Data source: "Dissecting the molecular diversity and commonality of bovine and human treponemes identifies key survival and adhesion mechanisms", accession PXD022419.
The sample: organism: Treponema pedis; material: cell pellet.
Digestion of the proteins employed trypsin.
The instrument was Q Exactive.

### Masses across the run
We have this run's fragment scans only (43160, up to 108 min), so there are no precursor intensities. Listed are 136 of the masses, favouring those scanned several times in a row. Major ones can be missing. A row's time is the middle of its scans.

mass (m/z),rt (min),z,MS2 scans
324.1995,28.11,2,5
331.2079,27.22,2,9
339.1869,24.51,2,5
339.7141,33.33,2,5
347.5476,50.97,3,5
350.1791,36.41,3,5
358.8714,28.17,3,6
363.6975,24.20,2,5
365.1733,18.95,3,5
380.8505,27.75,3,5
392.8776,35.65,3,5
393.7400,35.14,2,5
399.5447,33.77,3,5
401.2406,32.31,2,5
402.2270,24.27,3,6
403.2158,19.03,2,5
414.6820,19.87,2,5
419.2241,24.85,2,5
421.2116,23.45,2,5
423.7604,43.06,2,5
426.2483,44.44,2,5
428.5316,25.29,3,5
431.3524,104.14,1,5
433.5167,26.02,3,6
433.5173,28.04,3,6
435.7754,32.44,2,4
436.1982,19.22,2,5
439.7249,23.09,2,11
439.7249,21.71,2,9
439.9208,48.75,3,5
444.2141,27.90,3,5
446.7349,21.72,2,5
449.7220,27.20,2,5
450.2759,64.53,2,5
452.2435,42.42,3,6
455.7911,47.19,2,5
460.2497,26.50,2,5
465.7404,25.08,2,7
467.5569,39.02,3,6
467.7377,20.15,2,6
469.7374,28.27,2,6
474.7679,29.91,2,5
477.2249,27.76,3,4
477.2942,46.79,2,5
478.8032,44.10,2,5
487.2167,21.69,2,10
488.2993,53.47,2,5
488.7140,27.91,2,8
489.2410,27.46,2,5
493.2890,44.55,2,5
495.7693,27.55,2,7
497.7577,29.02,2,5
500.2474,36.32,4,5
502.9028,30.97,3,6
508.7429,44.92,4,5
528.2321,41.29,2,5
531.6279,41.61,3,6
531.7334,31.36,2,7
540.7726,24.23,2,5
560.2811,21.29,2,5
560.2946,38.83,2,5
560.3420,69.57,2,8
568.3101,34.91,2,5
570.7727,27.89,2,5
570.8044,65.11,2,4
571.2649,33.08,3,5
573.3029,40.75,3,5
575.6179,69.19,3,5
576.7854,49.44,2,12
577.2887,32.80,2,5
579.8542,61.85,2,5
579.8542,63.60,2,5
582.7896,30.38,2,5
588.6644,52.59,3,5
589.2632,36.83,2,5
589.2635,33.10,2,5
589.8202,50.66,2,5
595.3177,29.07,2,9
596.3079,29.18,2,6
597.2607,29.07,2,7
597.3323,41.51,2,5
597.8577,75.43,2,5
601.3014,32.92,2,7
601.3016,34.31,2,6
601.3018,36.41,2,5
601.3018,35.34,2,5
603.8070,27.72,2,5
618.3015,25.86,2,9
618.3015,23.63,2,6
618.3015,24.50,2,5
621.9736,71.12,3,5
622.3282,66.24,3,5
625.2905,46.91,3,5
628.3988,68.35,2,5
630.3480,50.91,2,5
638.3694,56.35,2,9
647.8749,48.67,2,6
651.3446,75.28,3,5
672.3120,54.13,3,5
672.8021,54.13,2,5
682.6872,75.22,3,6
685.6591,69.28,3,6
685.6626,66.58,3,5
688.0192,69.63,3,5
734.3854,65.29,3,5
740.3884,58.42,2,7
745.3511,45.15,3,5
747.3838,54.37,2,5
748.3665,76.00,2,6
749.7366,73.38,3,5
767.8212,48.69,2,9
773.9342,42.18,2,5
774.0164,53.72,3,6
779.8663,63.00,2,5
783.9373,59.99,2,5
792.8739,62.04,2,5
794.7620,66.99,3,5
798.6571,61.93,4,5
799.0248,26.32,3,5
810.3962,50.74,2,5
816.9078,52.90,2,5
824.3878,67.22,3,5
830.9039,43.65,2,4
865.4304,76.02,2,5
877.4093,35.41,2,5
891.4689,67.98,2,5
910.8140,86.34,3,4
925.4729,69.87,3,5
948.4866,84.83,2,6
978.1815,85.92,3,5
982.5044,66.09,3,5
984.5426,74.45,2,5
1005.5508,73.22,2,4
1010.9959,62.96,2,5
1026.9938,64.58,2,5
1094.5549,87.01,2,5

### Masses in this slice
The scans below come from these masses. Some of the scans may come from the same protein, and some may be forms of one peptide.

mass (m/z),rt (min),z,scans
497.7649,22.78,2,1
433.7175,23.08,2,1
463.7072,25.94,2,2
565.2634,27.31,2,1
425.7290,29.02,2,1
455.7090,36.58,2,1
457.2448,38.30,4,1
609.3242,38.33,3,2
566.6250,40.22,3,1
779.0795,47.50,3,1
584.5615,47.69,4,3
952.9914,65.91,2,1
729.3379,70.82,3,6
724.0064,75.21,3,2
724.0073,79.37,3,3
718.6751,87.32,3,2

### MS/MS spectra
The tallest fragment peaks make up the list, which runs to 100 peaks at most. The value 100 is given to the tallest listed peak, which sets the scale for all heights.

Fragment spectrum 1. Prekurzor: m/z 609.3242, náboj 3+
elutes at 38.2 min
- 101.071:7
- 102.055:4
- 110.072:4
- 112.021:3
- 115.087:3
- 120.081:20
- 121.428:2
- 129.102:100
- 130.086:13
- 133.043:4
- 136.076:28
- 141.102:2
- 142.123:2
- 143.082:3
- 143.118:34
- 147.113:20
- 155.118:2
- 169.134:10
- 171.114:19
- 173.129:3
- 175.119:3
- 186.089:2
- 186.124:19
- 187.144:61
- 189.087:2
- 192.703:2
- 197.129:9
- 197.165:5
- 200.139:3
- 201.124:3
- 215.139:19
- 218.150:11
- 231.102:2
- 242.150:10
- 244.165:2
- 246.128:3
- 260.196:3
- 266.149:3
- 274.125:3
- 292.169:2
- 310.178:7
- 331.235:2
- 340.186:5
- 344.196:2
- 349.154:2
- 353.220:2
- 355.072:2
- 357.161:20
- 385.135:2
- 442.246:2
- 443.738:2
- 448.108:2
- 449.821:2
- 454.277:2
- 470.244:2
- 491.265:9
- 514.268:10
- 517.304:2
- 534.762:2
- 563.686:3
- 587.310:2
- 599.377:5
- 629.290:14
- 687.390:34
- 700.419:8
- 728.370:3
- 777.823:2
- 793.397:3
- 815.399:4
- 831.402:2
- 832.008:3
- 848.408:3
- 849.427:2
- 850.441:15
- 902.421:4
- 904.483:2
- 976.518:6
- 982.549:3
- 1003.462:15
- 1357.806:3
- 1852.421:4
Candidates:
* KIEESGFGKYPVC[+57.0215]IAK (0.99)
Fragment ions: Imm-E = 102.06, Imm-F = 120.08, y1-H2O = 129.10, y1-NH3 = 130.09, Imm-C(cam) = 133.04, Imm-Y = 136.08, y1 = 147.11, y2-H2O = 200.14, y2-NH3 = 201.12, y2 = 218.15, y3 = 331.24, y6++ = 344.20, b3-H2O = 353.22, int(PVC[+57.0215]) = 357.16, int(PVC[+57.0215]I) = 470.24, y4 = 491.27, b5 = 587.31, y6 = 687.39, y13++ = 728.37, b8-NH3 = 831.40, b8 = 848.41, y15++ = 849.43, y7 = 850.44, b9 = 976.52

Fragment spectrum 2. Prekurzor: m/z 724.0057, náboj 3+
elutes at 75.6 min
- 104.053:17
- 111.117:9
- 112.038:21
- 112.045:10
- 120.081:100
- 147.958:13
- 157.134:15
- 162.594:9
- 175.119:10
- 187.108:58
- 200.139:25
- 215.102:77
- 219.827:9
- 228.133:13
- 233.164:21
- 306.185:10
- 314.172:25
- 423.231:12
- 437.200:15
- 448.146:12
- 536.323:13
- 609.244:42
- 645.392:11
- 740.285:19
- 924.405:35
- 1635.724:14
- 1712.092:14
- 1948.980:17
Candidates:
* DVVLNSGSEM[+15.9949]VVAIMGDMMR (0.90)
Fragment ions: Imm-M = 104.05, y1 = 175.12, a2 = 187.11, int(LN-CO) = 200.14, b2 = 215.10, int(LN) = 228.13, b3 = 314.17, y3 = 437.20, y5 = 609.24, y6 = 740.29, y8 = 924.41

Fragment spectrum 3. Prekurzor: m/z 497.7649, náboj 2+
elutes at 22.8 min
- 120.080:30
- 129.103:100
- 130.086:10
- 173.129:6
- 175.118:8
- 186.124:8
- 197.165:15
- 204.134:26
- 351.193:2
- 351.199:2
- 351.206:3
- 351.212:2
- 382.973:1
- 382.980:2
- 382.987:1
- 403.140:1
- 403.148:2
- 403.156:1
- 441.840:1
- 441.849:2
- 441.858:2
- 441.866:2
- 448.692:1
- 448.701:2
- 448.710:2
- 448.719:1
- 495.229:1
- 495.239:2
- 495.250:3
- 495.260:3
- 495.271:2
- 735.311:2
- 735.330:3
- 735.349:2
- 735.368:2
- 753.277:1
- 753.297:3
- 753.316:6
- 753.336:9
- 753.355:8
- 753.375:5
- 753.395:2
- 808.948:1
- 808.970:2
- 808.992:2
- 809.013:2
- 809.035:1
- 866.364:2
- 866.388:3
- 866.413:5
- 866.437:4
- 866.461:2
Candidates:
* KIEESGFGK (0.99)
Fragment ions: Imm-F = 120.08, y1-H2O = 129.10, y1-NH3 = 130.09, y2-H2O = 186.12, y2 = 204.13, y3 = 351.21, int(EESG) = 403.15, y5 = 495.26, y7-H2O = 735.33, y7 = 753.34, y8 = 866.44

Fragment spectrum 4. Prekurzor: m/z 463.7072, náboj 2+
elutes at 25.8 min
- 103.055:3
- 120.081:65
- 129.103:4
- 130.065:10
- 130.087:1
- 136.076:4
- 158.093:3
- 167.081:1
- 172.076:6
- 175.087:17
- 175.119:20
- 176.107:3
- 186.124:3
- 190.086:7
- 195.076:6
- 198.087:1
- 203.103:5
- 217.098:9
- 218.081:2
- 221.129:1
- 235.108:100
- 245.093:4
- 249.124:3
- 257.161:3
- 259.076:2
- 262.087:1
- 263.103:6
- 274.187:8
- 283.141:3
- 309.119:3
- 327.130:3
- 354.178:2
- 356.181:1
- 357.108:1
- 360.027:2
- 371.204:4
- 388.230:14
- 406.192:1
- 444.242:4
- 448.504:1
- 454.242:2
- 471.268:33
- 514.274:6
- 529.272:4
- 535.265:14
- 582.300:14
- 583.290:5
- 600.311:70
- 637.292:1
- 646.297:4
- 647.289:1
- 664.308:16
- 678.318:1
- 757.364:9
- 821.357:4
Candidates:
* DFEM[+15.9949]NVR (0.99)
Fragment ions: Imm-F = 120.08, y1-NH3 = 158.09, y1 = 175.12, a2 = 235.11, b2-H2O = 245.09, y2-NH3 = 257.16, int(M[+15.9949]N) = 262.09, b2 = 263.10, y2 = 274.19, y3-NH3 = 371.20, y3 = 388.23, y6++ = 406.19, y4-CH4SO = 471.27, y4 = 535.27, y5-CH4SO = 600.31, y5-H2O = 646.30, y5 = 664.31

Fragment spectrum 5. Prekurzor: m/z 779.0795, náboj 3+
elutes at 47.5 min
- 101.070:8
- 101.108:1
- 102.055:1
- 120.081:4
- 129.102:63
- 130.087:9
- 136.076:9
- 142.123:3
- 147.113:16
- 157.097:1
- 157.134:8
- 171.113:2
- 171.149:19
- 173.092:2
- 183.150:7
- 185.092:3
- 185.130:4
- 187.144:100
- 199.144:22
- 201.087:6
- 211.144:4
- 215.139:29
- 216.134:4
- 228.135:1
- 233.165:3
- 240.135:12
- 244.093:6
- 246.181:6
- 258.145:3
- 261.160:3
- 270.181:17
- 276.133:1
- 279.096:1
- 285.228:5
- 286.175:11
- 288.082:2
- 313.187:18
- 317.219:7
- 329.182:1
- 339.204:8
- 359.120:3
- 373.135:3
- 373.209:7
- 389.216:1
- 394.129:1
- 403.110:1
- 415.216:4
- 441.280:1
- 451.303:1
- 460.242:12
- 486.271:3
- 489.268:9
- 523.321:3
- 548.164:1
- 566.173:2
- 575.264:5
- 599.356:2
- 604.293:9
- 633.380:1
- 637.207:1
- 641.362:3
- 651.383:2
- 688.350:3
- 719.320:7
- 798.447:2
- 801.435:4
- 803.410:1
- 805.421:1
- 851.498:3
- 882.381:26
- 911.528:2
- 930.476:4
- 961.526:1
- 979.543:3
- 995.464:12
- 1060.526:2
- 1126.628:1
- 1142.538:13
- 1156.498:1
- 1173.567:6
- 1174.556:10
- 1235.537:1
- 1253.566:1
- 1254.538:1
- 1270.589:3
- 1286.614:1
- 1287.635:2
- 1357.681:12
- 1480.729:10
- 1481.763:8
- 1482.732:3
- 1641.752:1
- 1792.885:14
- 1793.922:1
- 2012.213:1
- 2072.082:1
Candidates:
* TIAEKPSKPLQFIYDDGDAVK (0.99)
Fragment ions: Imm-Q = 101.07, Imm-K = 101.11, Imm-E = 102.06, Imm-F = 120.08, y1-H2O = 129.10, y1-NH3 = 130.09, Imm-Y = 136.08, y1 = 147.11, int(PS-CO) = 157.10, int(IA-CO) = 157.13, int(AV) = 171.11, int(AE-CO) = 173.09, int(PL-CO) = 183.15, int(PS) = 185.09, int(IA) = 185.13, a2 = 187.14, int(AE) = 201.09, int(PL) = 211.14, b2 = 215.14, int(SK) = 216.13, int(FI-CO) = 233.17, int(EK-H2O) = 240.14, int(GDA) = 244.09, y2 = 246.18, int(EK) = 258.15, int(FI) = 261.16, int(QF) = 276.13, int(YD) = 279.10, b3 = 286.18, int(DDG) = 288.08, int(KPS) = 313.19, y3 = 317.22, int(AEK) = 329.18, int(PLQ) = 339.20, int(DGDA) = 359.12, int(LQF) = 389.22, int(DDGD) = 403.11, b4 = 415.22, int(KPSK) = 441.28, int(PLQF) = 486.27, y5 = 489.27, int(PSKPL) = 523.32, int(PLQFI) = 599.36, y6 = 604.29, int(PSKPLQ) = 651.38, y7 = 719.32, y8 = 882.38, y9 = 995.46, y10 = 1142.54, y11-NH3 = 1253.57, y11 = 1270.59, y13 = 1480.73
Apparently also in the isolation window: VVAINEELLDSPEK/2 at m/z 778.42, with b2 = 199.14, b3 = 270.18, y3 = 373.21, y4 = 460.24, y5 = 575.26, y6 = 688.35, y7 = 801.44, y8 = 930.48, y10 = 1173.57, y12 = 1357.68

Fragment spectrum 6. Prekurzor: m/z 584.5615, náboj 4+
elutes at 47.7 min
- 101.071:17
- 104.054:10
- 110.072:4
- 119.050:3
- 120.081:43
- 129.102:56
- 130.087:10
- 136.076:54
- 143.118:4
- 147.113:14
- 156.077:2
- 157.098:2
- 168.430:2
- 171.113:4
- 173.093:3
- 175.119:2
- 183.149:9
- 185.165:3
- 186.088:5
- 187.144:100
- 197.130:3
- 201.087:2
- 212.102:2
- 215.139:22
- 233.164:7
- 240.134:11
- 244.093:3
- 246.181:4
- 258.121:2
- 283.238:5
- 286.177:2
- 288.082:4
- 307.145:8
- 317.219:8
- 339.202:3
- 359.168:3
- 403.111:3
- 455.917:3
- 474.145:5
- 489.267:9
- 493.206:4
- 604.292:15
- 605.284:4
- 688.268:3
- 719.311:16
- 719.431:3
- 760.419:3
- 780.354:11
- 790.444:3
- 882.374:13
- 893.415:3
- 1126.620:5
Same neutral mass as scan 5, in a different charge state and at about the same time. Recurring here: that scan's b3, y1, y2, y3, y5, y6, y7 and y8.
Candidates:
* TIAEKPSKPLQFIYDDGDAVK (0.90)
Fragment ions: Imm-Q = 101.07, Imm-F = 120.08, y1-H2O = 129.10, y1-NH3 = 130.09, Imm-Y = 136.08, int(AV-CO) = 143.12, y1 = 147.11, int(AV) = 171.11, int(AE-CO) = 173.09, a2 = 187.14, b2-H2O = 197.13, int(AE) = 201.09, b2 = 215.14, int(GDA) = 244.09, y2 = 246.18, b3 = 286.18, int(DDG) = 288.08, y3 = 317.22, int(PLQ) = 339.20, int(DDGD) = 403.11, y5 = 489.27, y6 = 604.29, y7 = 719.31, y8 = 882.37

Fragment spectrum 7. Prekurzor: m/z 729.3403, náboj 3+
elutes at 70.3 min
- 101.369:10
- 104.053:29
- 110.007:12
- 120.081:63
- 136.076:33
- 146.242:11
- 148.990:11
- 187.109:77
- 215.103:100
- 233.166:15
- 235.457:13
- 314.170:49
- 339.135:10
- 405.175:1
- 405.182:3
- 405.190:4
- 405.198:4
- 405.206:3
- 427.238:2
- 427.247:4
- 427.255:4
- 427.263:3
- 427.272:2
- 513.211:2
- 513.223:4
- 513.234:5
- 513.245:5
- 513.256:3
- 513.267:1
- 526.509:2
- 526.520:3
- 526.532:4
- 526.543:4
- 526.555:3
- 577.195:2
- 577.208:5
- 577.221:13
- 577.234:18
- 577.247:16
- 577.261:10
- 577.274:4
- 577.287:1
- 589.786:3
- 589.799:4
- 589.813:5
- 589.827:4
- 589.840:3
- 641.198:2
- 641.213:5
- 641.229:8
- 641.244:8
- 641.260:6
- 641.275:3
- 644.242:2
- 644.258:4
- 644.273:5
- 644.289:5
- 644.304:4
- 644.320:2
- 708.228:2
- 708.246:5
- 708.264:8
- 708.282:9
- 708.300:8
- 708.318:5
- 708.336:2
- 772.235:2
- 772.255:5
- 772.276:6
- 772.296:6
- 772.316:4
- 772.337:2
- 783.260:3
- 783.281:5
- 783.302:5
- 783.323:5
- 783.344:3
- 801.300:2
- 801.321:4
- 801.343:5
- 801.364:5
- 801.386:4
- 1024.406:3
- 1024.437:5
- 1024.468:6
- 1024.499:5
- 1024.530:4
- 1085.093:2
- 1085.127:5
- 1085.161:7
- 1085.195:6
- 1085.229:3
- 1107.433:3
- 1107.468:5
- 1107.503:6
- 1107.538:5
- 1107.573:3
Candidates:
* DVVLNSGSEMVVAIMGDM[+15.9949]M[+15.9949]R (0.55)
* DVVLNSGSEMVVAIM[+15.9949]GDM[+15.9949]MR (0.15)
* DVVLNSGSEMVVAIM[+15.9949]GDMM[+15.9949]R (0.10)
* other (0.20)
Fragment ions for the leading candidate: Imm-M = 104.05, a2 = 187.11, b2 = 215.10, b3 = 314.17, y3-CH4SO = 405.19, b4 = 427.26, y5 = 641.24, y6-CH4SO = 708.28, y6 = 772.28

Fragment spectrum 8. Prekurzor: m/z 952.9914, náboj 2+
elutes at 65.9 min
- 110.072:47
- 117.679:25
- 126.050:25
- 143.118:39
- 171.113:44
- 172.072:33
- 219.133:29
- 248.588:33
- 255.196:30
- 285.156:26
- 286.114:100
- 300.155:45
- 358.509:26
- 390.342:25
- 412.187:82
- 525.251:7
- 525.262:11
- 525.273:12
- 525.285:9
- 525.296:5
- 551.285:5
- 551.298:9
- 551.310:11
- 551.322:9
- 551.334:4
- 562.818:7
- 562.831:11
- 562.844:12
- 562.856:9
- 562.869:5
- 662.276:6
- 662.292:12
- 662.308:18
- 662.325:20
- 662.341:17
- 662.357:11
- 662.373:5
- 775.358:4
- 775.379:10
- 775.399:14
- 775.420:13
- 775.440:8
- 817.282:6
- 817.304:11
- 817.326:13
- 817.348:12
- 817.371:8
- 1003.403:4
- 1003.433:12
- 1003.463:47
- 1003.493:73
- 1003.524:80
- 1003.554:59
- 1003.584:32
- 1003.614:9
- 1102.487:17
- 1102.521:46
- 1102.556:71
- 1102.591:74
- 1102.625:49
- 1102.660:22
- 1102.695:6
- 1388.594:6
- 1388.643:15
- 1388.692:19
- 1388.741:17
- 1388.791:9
Candidates:
* DPQAIHIDLVNGNIEGLS (0.90)
Fragment ions: Imm-H = 110.07, y2 = 219.13, int(GNI) = 285.16, int(NGN) = 286.11, int(IEG) = 300.16, b4 = 412.19, b5 = 525.26, b6 = 662.33, b7 = 775.42, b9 = 1003.52, b10 = 1102.59

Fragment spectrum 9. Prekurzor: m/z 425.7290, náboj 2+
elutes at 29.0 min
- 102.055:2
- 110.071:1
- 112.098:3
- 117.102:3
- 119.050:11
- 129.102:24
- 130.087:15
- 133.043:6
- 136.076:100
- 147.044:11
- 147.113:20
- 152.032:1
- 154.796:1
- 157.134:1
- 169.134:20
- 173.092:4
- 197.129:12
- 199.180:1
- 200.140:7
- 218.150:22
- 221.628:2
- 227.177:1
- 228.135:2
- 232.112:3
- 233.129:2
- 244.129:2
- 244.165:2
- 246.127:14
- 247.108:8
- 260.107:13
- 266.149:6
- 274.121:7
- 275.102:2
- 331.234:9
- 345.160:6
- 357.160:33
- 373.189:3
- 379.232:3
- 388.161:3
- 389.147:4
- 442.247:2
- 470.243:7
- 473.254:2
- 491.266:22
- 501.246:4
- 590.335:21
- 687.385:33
Relative to scan 1, the neutral mass is about 975.51 Da lighter. Recurring here: that scan's y1, y2, y3, y4 and y6.
Candidates:
* YPVC[+57.0215]IAK (0.99)
Fragment ions: y1-H2O = 129.10, y1-NH3 = 130.09, Imm-C(cam) = 133.04, Imm-Y = 136.08, y1 = 147.11, int(PV-CO) = 169.13, int(PV) = 197.13, y2-H2O = 200.14, y2 = 218.15, int(VC[+57.0215]-CO) = 232.11, a2 = 233.13, int(C[+57.0215]I-CO) = 246.13, int(VC[+57.0215]) = 260.11, int(C[+57.0215]I) = 274.12, y3 = 331.23, int(C[+57.0215]IA) = 345.16, int(PVC[+57.0215]) = 357.16, int(VC[+57.0215]I) = 373.19, int(PVC[+57.0215]I) = 470.24, y4-H2O = 473.25, y4 = 491.27, y5 = 590.34, y6 = 687.39

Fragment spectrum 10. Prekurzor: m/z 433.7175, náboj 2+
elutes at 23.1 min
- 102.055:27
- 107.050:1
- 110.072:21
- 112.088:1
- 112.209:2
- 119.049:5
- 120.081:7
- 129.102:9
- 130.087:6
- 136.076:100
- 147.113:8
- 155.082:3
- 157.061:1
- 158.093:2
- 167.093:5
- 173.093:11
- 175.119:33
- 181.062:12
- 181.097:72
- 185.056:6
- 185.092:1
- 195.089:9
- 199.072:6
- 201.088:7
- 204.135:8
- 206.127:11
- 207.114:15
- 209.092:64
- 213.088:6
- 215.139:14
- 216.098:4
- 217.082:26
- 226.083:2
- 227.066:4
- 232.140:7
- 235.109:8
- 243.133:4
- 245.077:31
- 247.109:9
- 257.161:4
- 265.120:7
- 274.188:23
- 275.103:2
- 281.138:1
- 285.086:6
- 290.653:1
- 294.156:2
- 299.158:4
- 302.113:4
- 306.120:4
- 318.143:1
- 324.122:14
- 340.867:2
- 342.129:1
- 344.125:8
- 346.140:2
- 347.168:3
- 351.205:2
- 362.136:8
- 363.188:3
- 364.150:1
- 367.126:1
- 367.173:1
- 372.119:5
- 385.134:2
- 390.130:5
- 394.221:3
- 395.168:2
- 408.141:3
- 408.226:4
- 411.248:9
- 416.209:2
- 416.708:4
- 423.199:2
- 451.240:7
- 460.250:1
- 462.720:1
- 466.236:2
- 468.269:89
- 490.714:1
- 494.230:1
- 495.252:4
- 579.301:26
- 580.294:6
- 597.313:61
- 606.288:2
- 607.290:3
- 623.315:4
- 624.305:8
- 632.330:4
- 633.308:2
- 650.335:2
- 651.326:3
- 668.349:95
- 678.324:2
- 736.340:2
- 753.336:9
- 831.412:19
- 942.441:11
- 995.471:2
Against scan 3, this peptide measures about 128.09 Da lighter. Recurring here: scan 3's y2, y3, y5 and y7.
Candidates:
* IEESGFGK (0.90)
Fragment ions: Imm-E = 102.06, Imm-F = 120.08, y1-H2O = 129.10, y1-NH3 = 130.09, y1 = 147.11, y2 = 204.14, a2 = 215.14, b2 = 243.13, y3 = 351.21, y4 = 408.23, y5 = 495.25, y6-H2O = 606.29, y6 = 624.31, y7 = 753.34
Apparently also in the isolation window: EPDEYAEGHVR/3 at m/z 434.53, with y1 = 175.12, y2 = 274.19, b3 = 342.13, y3 = 411.25, y4 = 468.27, y5 = 597.31, y6 = 668.35, y7 = 831.41

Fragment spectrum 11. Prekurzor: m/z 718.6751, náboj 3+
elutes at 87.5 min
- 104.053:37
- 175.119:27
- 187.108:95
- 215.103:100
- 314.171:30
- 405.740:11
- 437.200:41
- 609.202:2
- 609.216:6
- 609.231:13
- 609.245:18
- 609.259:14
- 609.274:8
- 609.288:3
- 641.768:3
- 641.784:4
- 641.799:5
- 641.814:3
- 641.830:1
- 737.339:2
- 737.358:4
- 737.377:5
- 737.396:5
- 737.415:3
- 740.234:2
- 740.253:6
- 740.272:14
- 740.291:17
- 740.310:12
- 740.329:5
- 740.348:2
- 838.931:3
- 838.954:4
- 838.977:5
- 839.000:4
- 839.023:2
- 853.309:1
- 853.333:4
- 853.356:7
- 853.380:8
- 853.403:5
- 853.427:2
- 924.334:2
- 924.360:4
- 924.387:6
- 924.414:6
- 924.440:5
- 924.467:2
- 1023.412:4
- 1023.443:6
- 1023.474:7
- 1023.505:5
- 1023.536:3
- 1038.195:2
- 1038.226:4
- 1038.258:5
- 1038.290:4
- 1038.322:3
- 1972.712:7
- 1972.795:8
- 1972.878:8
Relative to scan 2, the neutral mass is about 15.99 Da lighter. Recurring here: that scan's b2, b3, y1, y3, y5, y6 and y8.
Candidates:
* DVVLNSGSEMVVAIMGDMMR (0.90)
Fragment ions: Imm-M = 104.05, y1 = 175.12, a2 = 187.11, b2 = 215.10, b3 = 314.17, y3 = 437.20, y5 = 609.25, y6 = 740.29, y7 = 853.38, y8 = 924.41, y9 = 1023.47

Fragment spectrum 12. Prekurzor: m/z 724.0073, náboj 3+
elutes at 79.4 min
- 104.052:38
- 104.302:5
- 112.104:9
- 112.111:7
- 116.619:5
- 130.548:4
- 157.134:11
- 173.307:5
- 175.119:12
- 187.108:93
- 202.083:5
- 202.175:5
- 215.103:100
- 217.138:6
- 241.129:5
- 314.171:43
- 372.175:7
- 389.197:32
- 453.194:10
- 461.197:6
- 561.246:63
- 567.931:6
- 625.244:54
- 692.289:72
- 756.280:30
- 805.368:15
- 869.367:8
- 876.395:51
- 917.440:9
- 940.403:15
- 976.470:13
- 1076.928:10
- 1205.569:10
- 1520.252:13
Candidates:
* DVVLNSGSEMVVAIMGDMM[+15.9949]R (0.45)
* DVVLNSGSEMVVAIMGDM[+15.9949]MR (0.45)
Fragment ions for the leading candidate: Imm-M = 104.05, y1 = 175.12, a2 = 187.11, int(NS) = 202.08, b2 = 215.10, b3 = 314.17, y3-CH4SO = 389.20, y3 = 453.19, y5-CH4SO = 561.25, y5 = 625.24, y6-CH4SO = 692.29, y6 = 756.28, y7-CH4SO = 805.37, y7 = 869.37, y8 = 940.40

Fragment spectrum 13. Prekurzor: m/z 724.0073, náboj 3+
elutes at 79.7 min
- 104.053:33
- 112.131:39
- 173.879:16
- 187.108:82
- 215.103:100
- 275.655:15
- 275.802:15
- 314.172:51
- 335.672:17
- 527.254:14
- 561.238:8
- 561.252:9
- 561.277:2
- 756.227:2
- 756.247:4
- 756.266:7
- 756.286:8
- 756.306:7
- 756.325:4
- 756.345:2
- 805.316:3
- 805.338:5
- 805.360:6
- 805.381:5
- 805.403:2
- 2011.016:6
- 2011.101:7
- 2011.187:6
Candidates:
* DVVLNSGSEMVVAIM[+15.9949]GDMMR (0.45)
* DVVLNSGSEMVVAIMGDM[+15.9949]MR (0.05)
* DVVLNSGSEMVVAIMGDMM[+15.9949]R (0.05)
* other (0.45)
Fragment ions for the leading candidate: Imm-M = 104.05, a2 = 187.11, b2 = 215.10, b3 = 314.17, y10-NH3++ = 561.25, y6 = 756.29

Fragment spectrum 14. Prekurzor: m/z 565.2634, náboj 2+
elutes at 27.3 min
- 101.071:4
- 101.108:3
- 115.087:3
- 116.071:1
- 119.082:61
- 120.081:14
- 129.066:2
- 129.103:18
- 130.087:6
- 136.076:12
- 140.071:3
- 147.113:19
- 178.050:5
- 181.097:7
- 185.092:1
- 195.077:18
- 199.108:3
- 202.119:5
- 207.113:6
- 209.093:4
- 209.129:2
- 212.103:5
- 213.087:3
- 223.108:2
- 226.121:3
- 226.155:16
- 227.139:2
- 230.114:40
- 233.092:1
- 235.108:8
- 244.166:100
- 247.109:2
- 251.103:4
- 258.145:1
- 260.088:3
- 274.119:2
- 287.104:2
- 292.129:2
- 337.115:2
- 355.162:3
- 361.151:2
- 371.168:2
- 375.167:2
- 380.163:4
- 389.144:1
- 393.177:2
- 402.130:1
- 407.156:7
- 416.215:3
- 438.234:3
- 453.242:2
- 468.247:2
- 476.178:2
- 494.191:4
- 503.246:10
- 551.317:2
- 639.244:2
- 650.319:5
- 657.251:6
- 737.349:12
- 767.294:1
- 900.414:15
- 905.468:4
Candidates:
* TQYSFSGDPK (0.99)
Fragment ions: Imm-Q = 101.07, Imm-K = 101.11, Imm-F = 120.08, y1-H2O = 129.10, y1-NH3 = 130.09, Imm-Y = 136.08, y1 = 147.11, a2 = 202.12, int(SF-CO) = 207.11, b2-H2O = 212.10, b2-NH3 = 213.09, int(YS-CO) = 223.11, y2-H2O = 226.16, y2-NH3 = 227.14, b2 = 230.11, int(YS-H2O) = 233.09, int(SF) = 235.11, y2 = 244.17, int(YS) = 251.10, int(SGD) = 260.09, int(QY) = 292.13, b3-H2O = 375.17, b3 = 393.18, int(FSGD) = 407.16, y4 = 416.22, y5 = 503.25, y6 = 650.32, y7 = 737.35, y8 = 900.41

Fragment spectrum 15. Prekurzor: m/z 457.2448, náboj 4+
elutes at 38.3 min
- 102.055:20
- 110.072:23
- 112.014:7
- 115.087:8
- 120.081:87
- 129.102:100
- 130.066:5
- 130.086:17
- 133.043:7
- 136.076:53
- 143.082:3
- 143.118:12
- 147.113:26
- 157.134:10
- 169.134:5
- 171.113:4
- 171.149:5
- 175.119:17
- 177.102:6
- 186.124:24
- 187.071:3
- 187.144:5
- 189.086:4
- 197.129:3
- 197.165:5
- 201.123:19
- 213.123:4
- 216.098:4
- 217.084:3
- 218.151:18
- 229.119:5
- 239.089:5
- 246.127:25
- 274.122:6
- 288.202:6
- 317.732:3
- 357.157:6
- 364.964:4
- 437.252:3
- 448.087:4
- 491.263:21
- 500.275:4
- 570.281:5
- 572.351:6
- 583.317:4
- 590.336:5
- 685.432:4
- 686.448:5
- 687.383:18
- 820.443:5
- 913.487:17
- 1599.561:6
The same neutral mass as scan 1, in a different charge state and at about the same time. Shared peaks include that scan's y1, y2, y4 and y6.
Candidates:
* KIEESGFGKYPVC[+57.0215]IAK (0.90)
Fragment ions: Imm-E = 102.06, Imm-F = 120.08, y1-H2O = 129.10, y1-NH3 = 130.09, Imm-C(cam) = 133.04, Imm-Y = 136.08, y1 = 147.11, int(PV-CO) = 169.13, int(GK) = 186.12, int(ES-CO) = 189.09, int(PV) = 197.13, y2-NH3 = 201.12, int(ES) = 217.08, y2 = 218.15, int(C[+57.0215]I-CO) = 246.13, int(C[+57.0215]I) = 274.12, int(PVC[+57.0215]) = 357.16, y4 = 491.26, b4 = 500.28, b10++ = 570.28, y10-NH3++ = 583.32, y5 = 590.34, y6 = 687.38

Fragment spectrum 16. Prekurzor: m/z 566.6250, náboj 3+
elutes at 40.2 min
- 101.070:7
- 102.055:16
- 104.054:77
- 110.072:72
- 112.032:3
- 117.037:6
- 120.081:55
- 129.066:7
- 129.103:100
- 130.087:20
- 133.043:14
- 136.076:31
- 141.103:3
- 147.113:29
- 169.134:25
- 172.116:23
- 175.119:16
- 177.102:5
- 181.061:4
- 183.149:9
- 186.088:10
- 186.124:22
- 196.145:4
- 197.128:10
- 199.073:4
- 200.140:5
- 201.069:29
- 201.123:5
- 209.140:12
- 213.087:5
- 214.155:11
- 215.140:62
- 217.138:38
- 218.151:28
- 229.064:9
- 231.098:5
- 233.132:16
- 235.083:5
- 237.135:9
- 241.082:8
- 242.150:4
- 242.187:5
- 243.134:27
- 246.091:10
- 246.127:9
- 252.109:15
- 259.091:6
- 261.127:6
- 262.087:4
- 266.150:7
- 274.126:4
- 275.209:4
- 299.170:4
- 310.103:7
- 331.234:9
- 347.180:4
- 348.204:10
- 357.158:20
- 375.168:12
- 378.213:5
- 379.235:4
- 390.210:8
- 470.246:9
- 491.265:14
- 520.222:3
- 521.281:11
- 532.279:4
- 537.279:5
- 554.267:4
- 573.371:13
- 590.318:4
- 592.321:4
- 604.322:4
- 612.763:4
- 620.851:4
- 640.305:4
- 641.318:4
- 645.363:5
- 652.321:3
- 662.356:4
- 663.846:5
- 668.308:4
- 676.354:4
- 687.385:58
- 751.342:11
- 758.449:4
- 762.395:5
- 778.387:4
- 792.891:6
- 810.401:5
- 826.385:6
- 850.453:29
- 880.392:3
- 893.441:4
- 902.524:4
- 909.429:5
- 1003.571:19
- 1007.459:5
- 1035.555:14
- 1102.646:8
Relative to scan 15, this peptide measures about 128.10 Da lighter. Shared peaks include scan 15's y1, y2, y4 and y6.
Candidates:
* IEESGFGKYPVC[+57.0215]IAK (0.99)
Fragment ions: Imm-E = 102.06, Imm-F = 120.08, y1-H2O = 129.10, y1-NH3 = 130.09, Imm-C(cam) = 133.04, Imm-Y = 136.08, y1 = 147.11, y2-H2O = 200.14, y2-NH3 = 201.12, a2 = 215.14, y2 = 218.15, b2 = 243.13, y3 = 331.23, int(PVC[+57.0215]) = 357.16, int(GFGK) = 390.21, int(PVC[+57.0215]I) = 470.25, y4 = 491.27, int(YPVC[+57.0215]) = 520.22, y12++ = 663.85, y6 = 687.39, y14++ = 792.89, y7 = 850.45

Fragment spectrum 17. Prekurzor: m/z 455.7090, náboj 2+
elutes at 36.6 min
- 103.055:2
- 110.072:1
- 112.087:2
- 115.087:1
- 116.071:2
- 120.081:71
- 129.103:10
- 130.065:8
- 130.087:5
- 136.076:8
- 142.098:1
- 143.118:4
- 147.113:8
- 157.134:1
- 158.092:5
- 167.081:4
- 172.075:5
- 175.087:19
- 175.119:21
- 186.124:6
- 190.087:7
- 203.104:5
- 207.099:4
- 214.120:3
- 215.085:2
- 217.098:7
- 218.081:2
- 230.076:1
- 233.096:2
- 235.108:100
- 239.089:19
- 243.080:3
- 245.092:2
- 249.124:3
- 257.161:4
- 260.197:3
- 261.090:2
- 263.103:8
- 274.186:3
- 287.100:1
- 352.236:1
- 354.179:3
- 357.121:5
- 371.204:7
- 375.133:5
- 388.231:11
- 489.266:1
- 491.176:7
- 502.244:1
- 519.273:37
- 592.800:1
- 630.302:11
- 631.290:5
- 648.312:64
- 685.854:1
Compared with scan 4, the neutral mass is about 16.00 Da lighter. The peaks in common include that scan's b2, y1, y2 and y3. Moved by the same mass: that scan's y4 to 519.27, y5 to 648.31.
Candidates:
* DFEMNVR (0.99)
Fragment ions: Imm-R-NH3 = 112.09, Imm-F = 120.08, y1-NH3 = 158.09, y1 = 175.12, int(NV-CO) = 186.12, int(NV) = 214.12, int(EM-CO) = 233.10, a2 = 235.11, int(EM-H2O) = 243.08, b2-H2O = 245.09, y2-NH3 = 257.16, int(EM) = 261.09, b2 = 263.10, y2 = 274.19, int(EMN-H2O) = 357.12, y3-NH3 = 371.20, int(EMN) = 375.13, y3 = 388.23, y4-NH3 = 502.24, y4 = 519.27, y5-H2O = 630.30, y5-NH3 = 631.29, y5 = 648.31

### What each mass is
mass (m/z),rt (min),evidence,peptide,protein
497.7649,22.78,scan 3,KIEESGFGK,fhs
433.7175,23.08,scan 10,IEESGFGK,fhs
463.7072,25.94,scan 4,DFEM[+15.9949]NVR,fhs
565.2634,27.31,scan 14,TQYSFSGDPK,fhs
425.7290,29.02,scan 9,YPVC[+57.0215]IAK,fhs
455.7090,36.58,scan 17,DFEMNVR,fhs
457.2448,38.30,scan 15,KIEESGFGKYPVC[+57.0215]IAK,fhs
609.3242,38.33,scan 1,KIEESGFGKYPVC[+57.0215]IAK,fhs
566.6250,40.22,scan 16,IEESGFGKYPVC[+57.0215]IAK,fhs
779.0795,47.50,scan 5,TIAEKPSKPLQFIYDDGDAVK,fhs
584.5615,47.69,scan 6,TIAEKPSKPLQFIYDDGDAVK,fhs
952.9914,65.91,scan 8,DPQAIHIDLVNGNIEGLS,fhs
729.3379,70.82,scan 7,DVVLNSGSEMVVAIMGDM[+15.9949]M[+15.9949]R (site uncertain),fhs
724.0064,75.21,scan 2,DVVLNSGSEM[+15.9949]VVAIMGDMMR,fhs
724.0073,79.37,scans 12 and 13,DVVLNSGSEMVVAIMGDMM[+15.9949]R (site uncertain),fhs
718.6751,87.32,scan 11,DVVLNSGSEMVVAIMGDMMR,fhs

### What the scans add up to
- Scans 1, 2, 3, 4, 5, 6, 7, 8, 9, 10, 11, 12, 14, 15, 16 and 17: 10 peptides of Formate--tetrahydrofolate ligase (fhs, S6A2T9, Treponema pedis). These scans cover residues 385-405, 433-458, 465-491 and 498-515 of its 515 residues. Scan 13 may belong here too.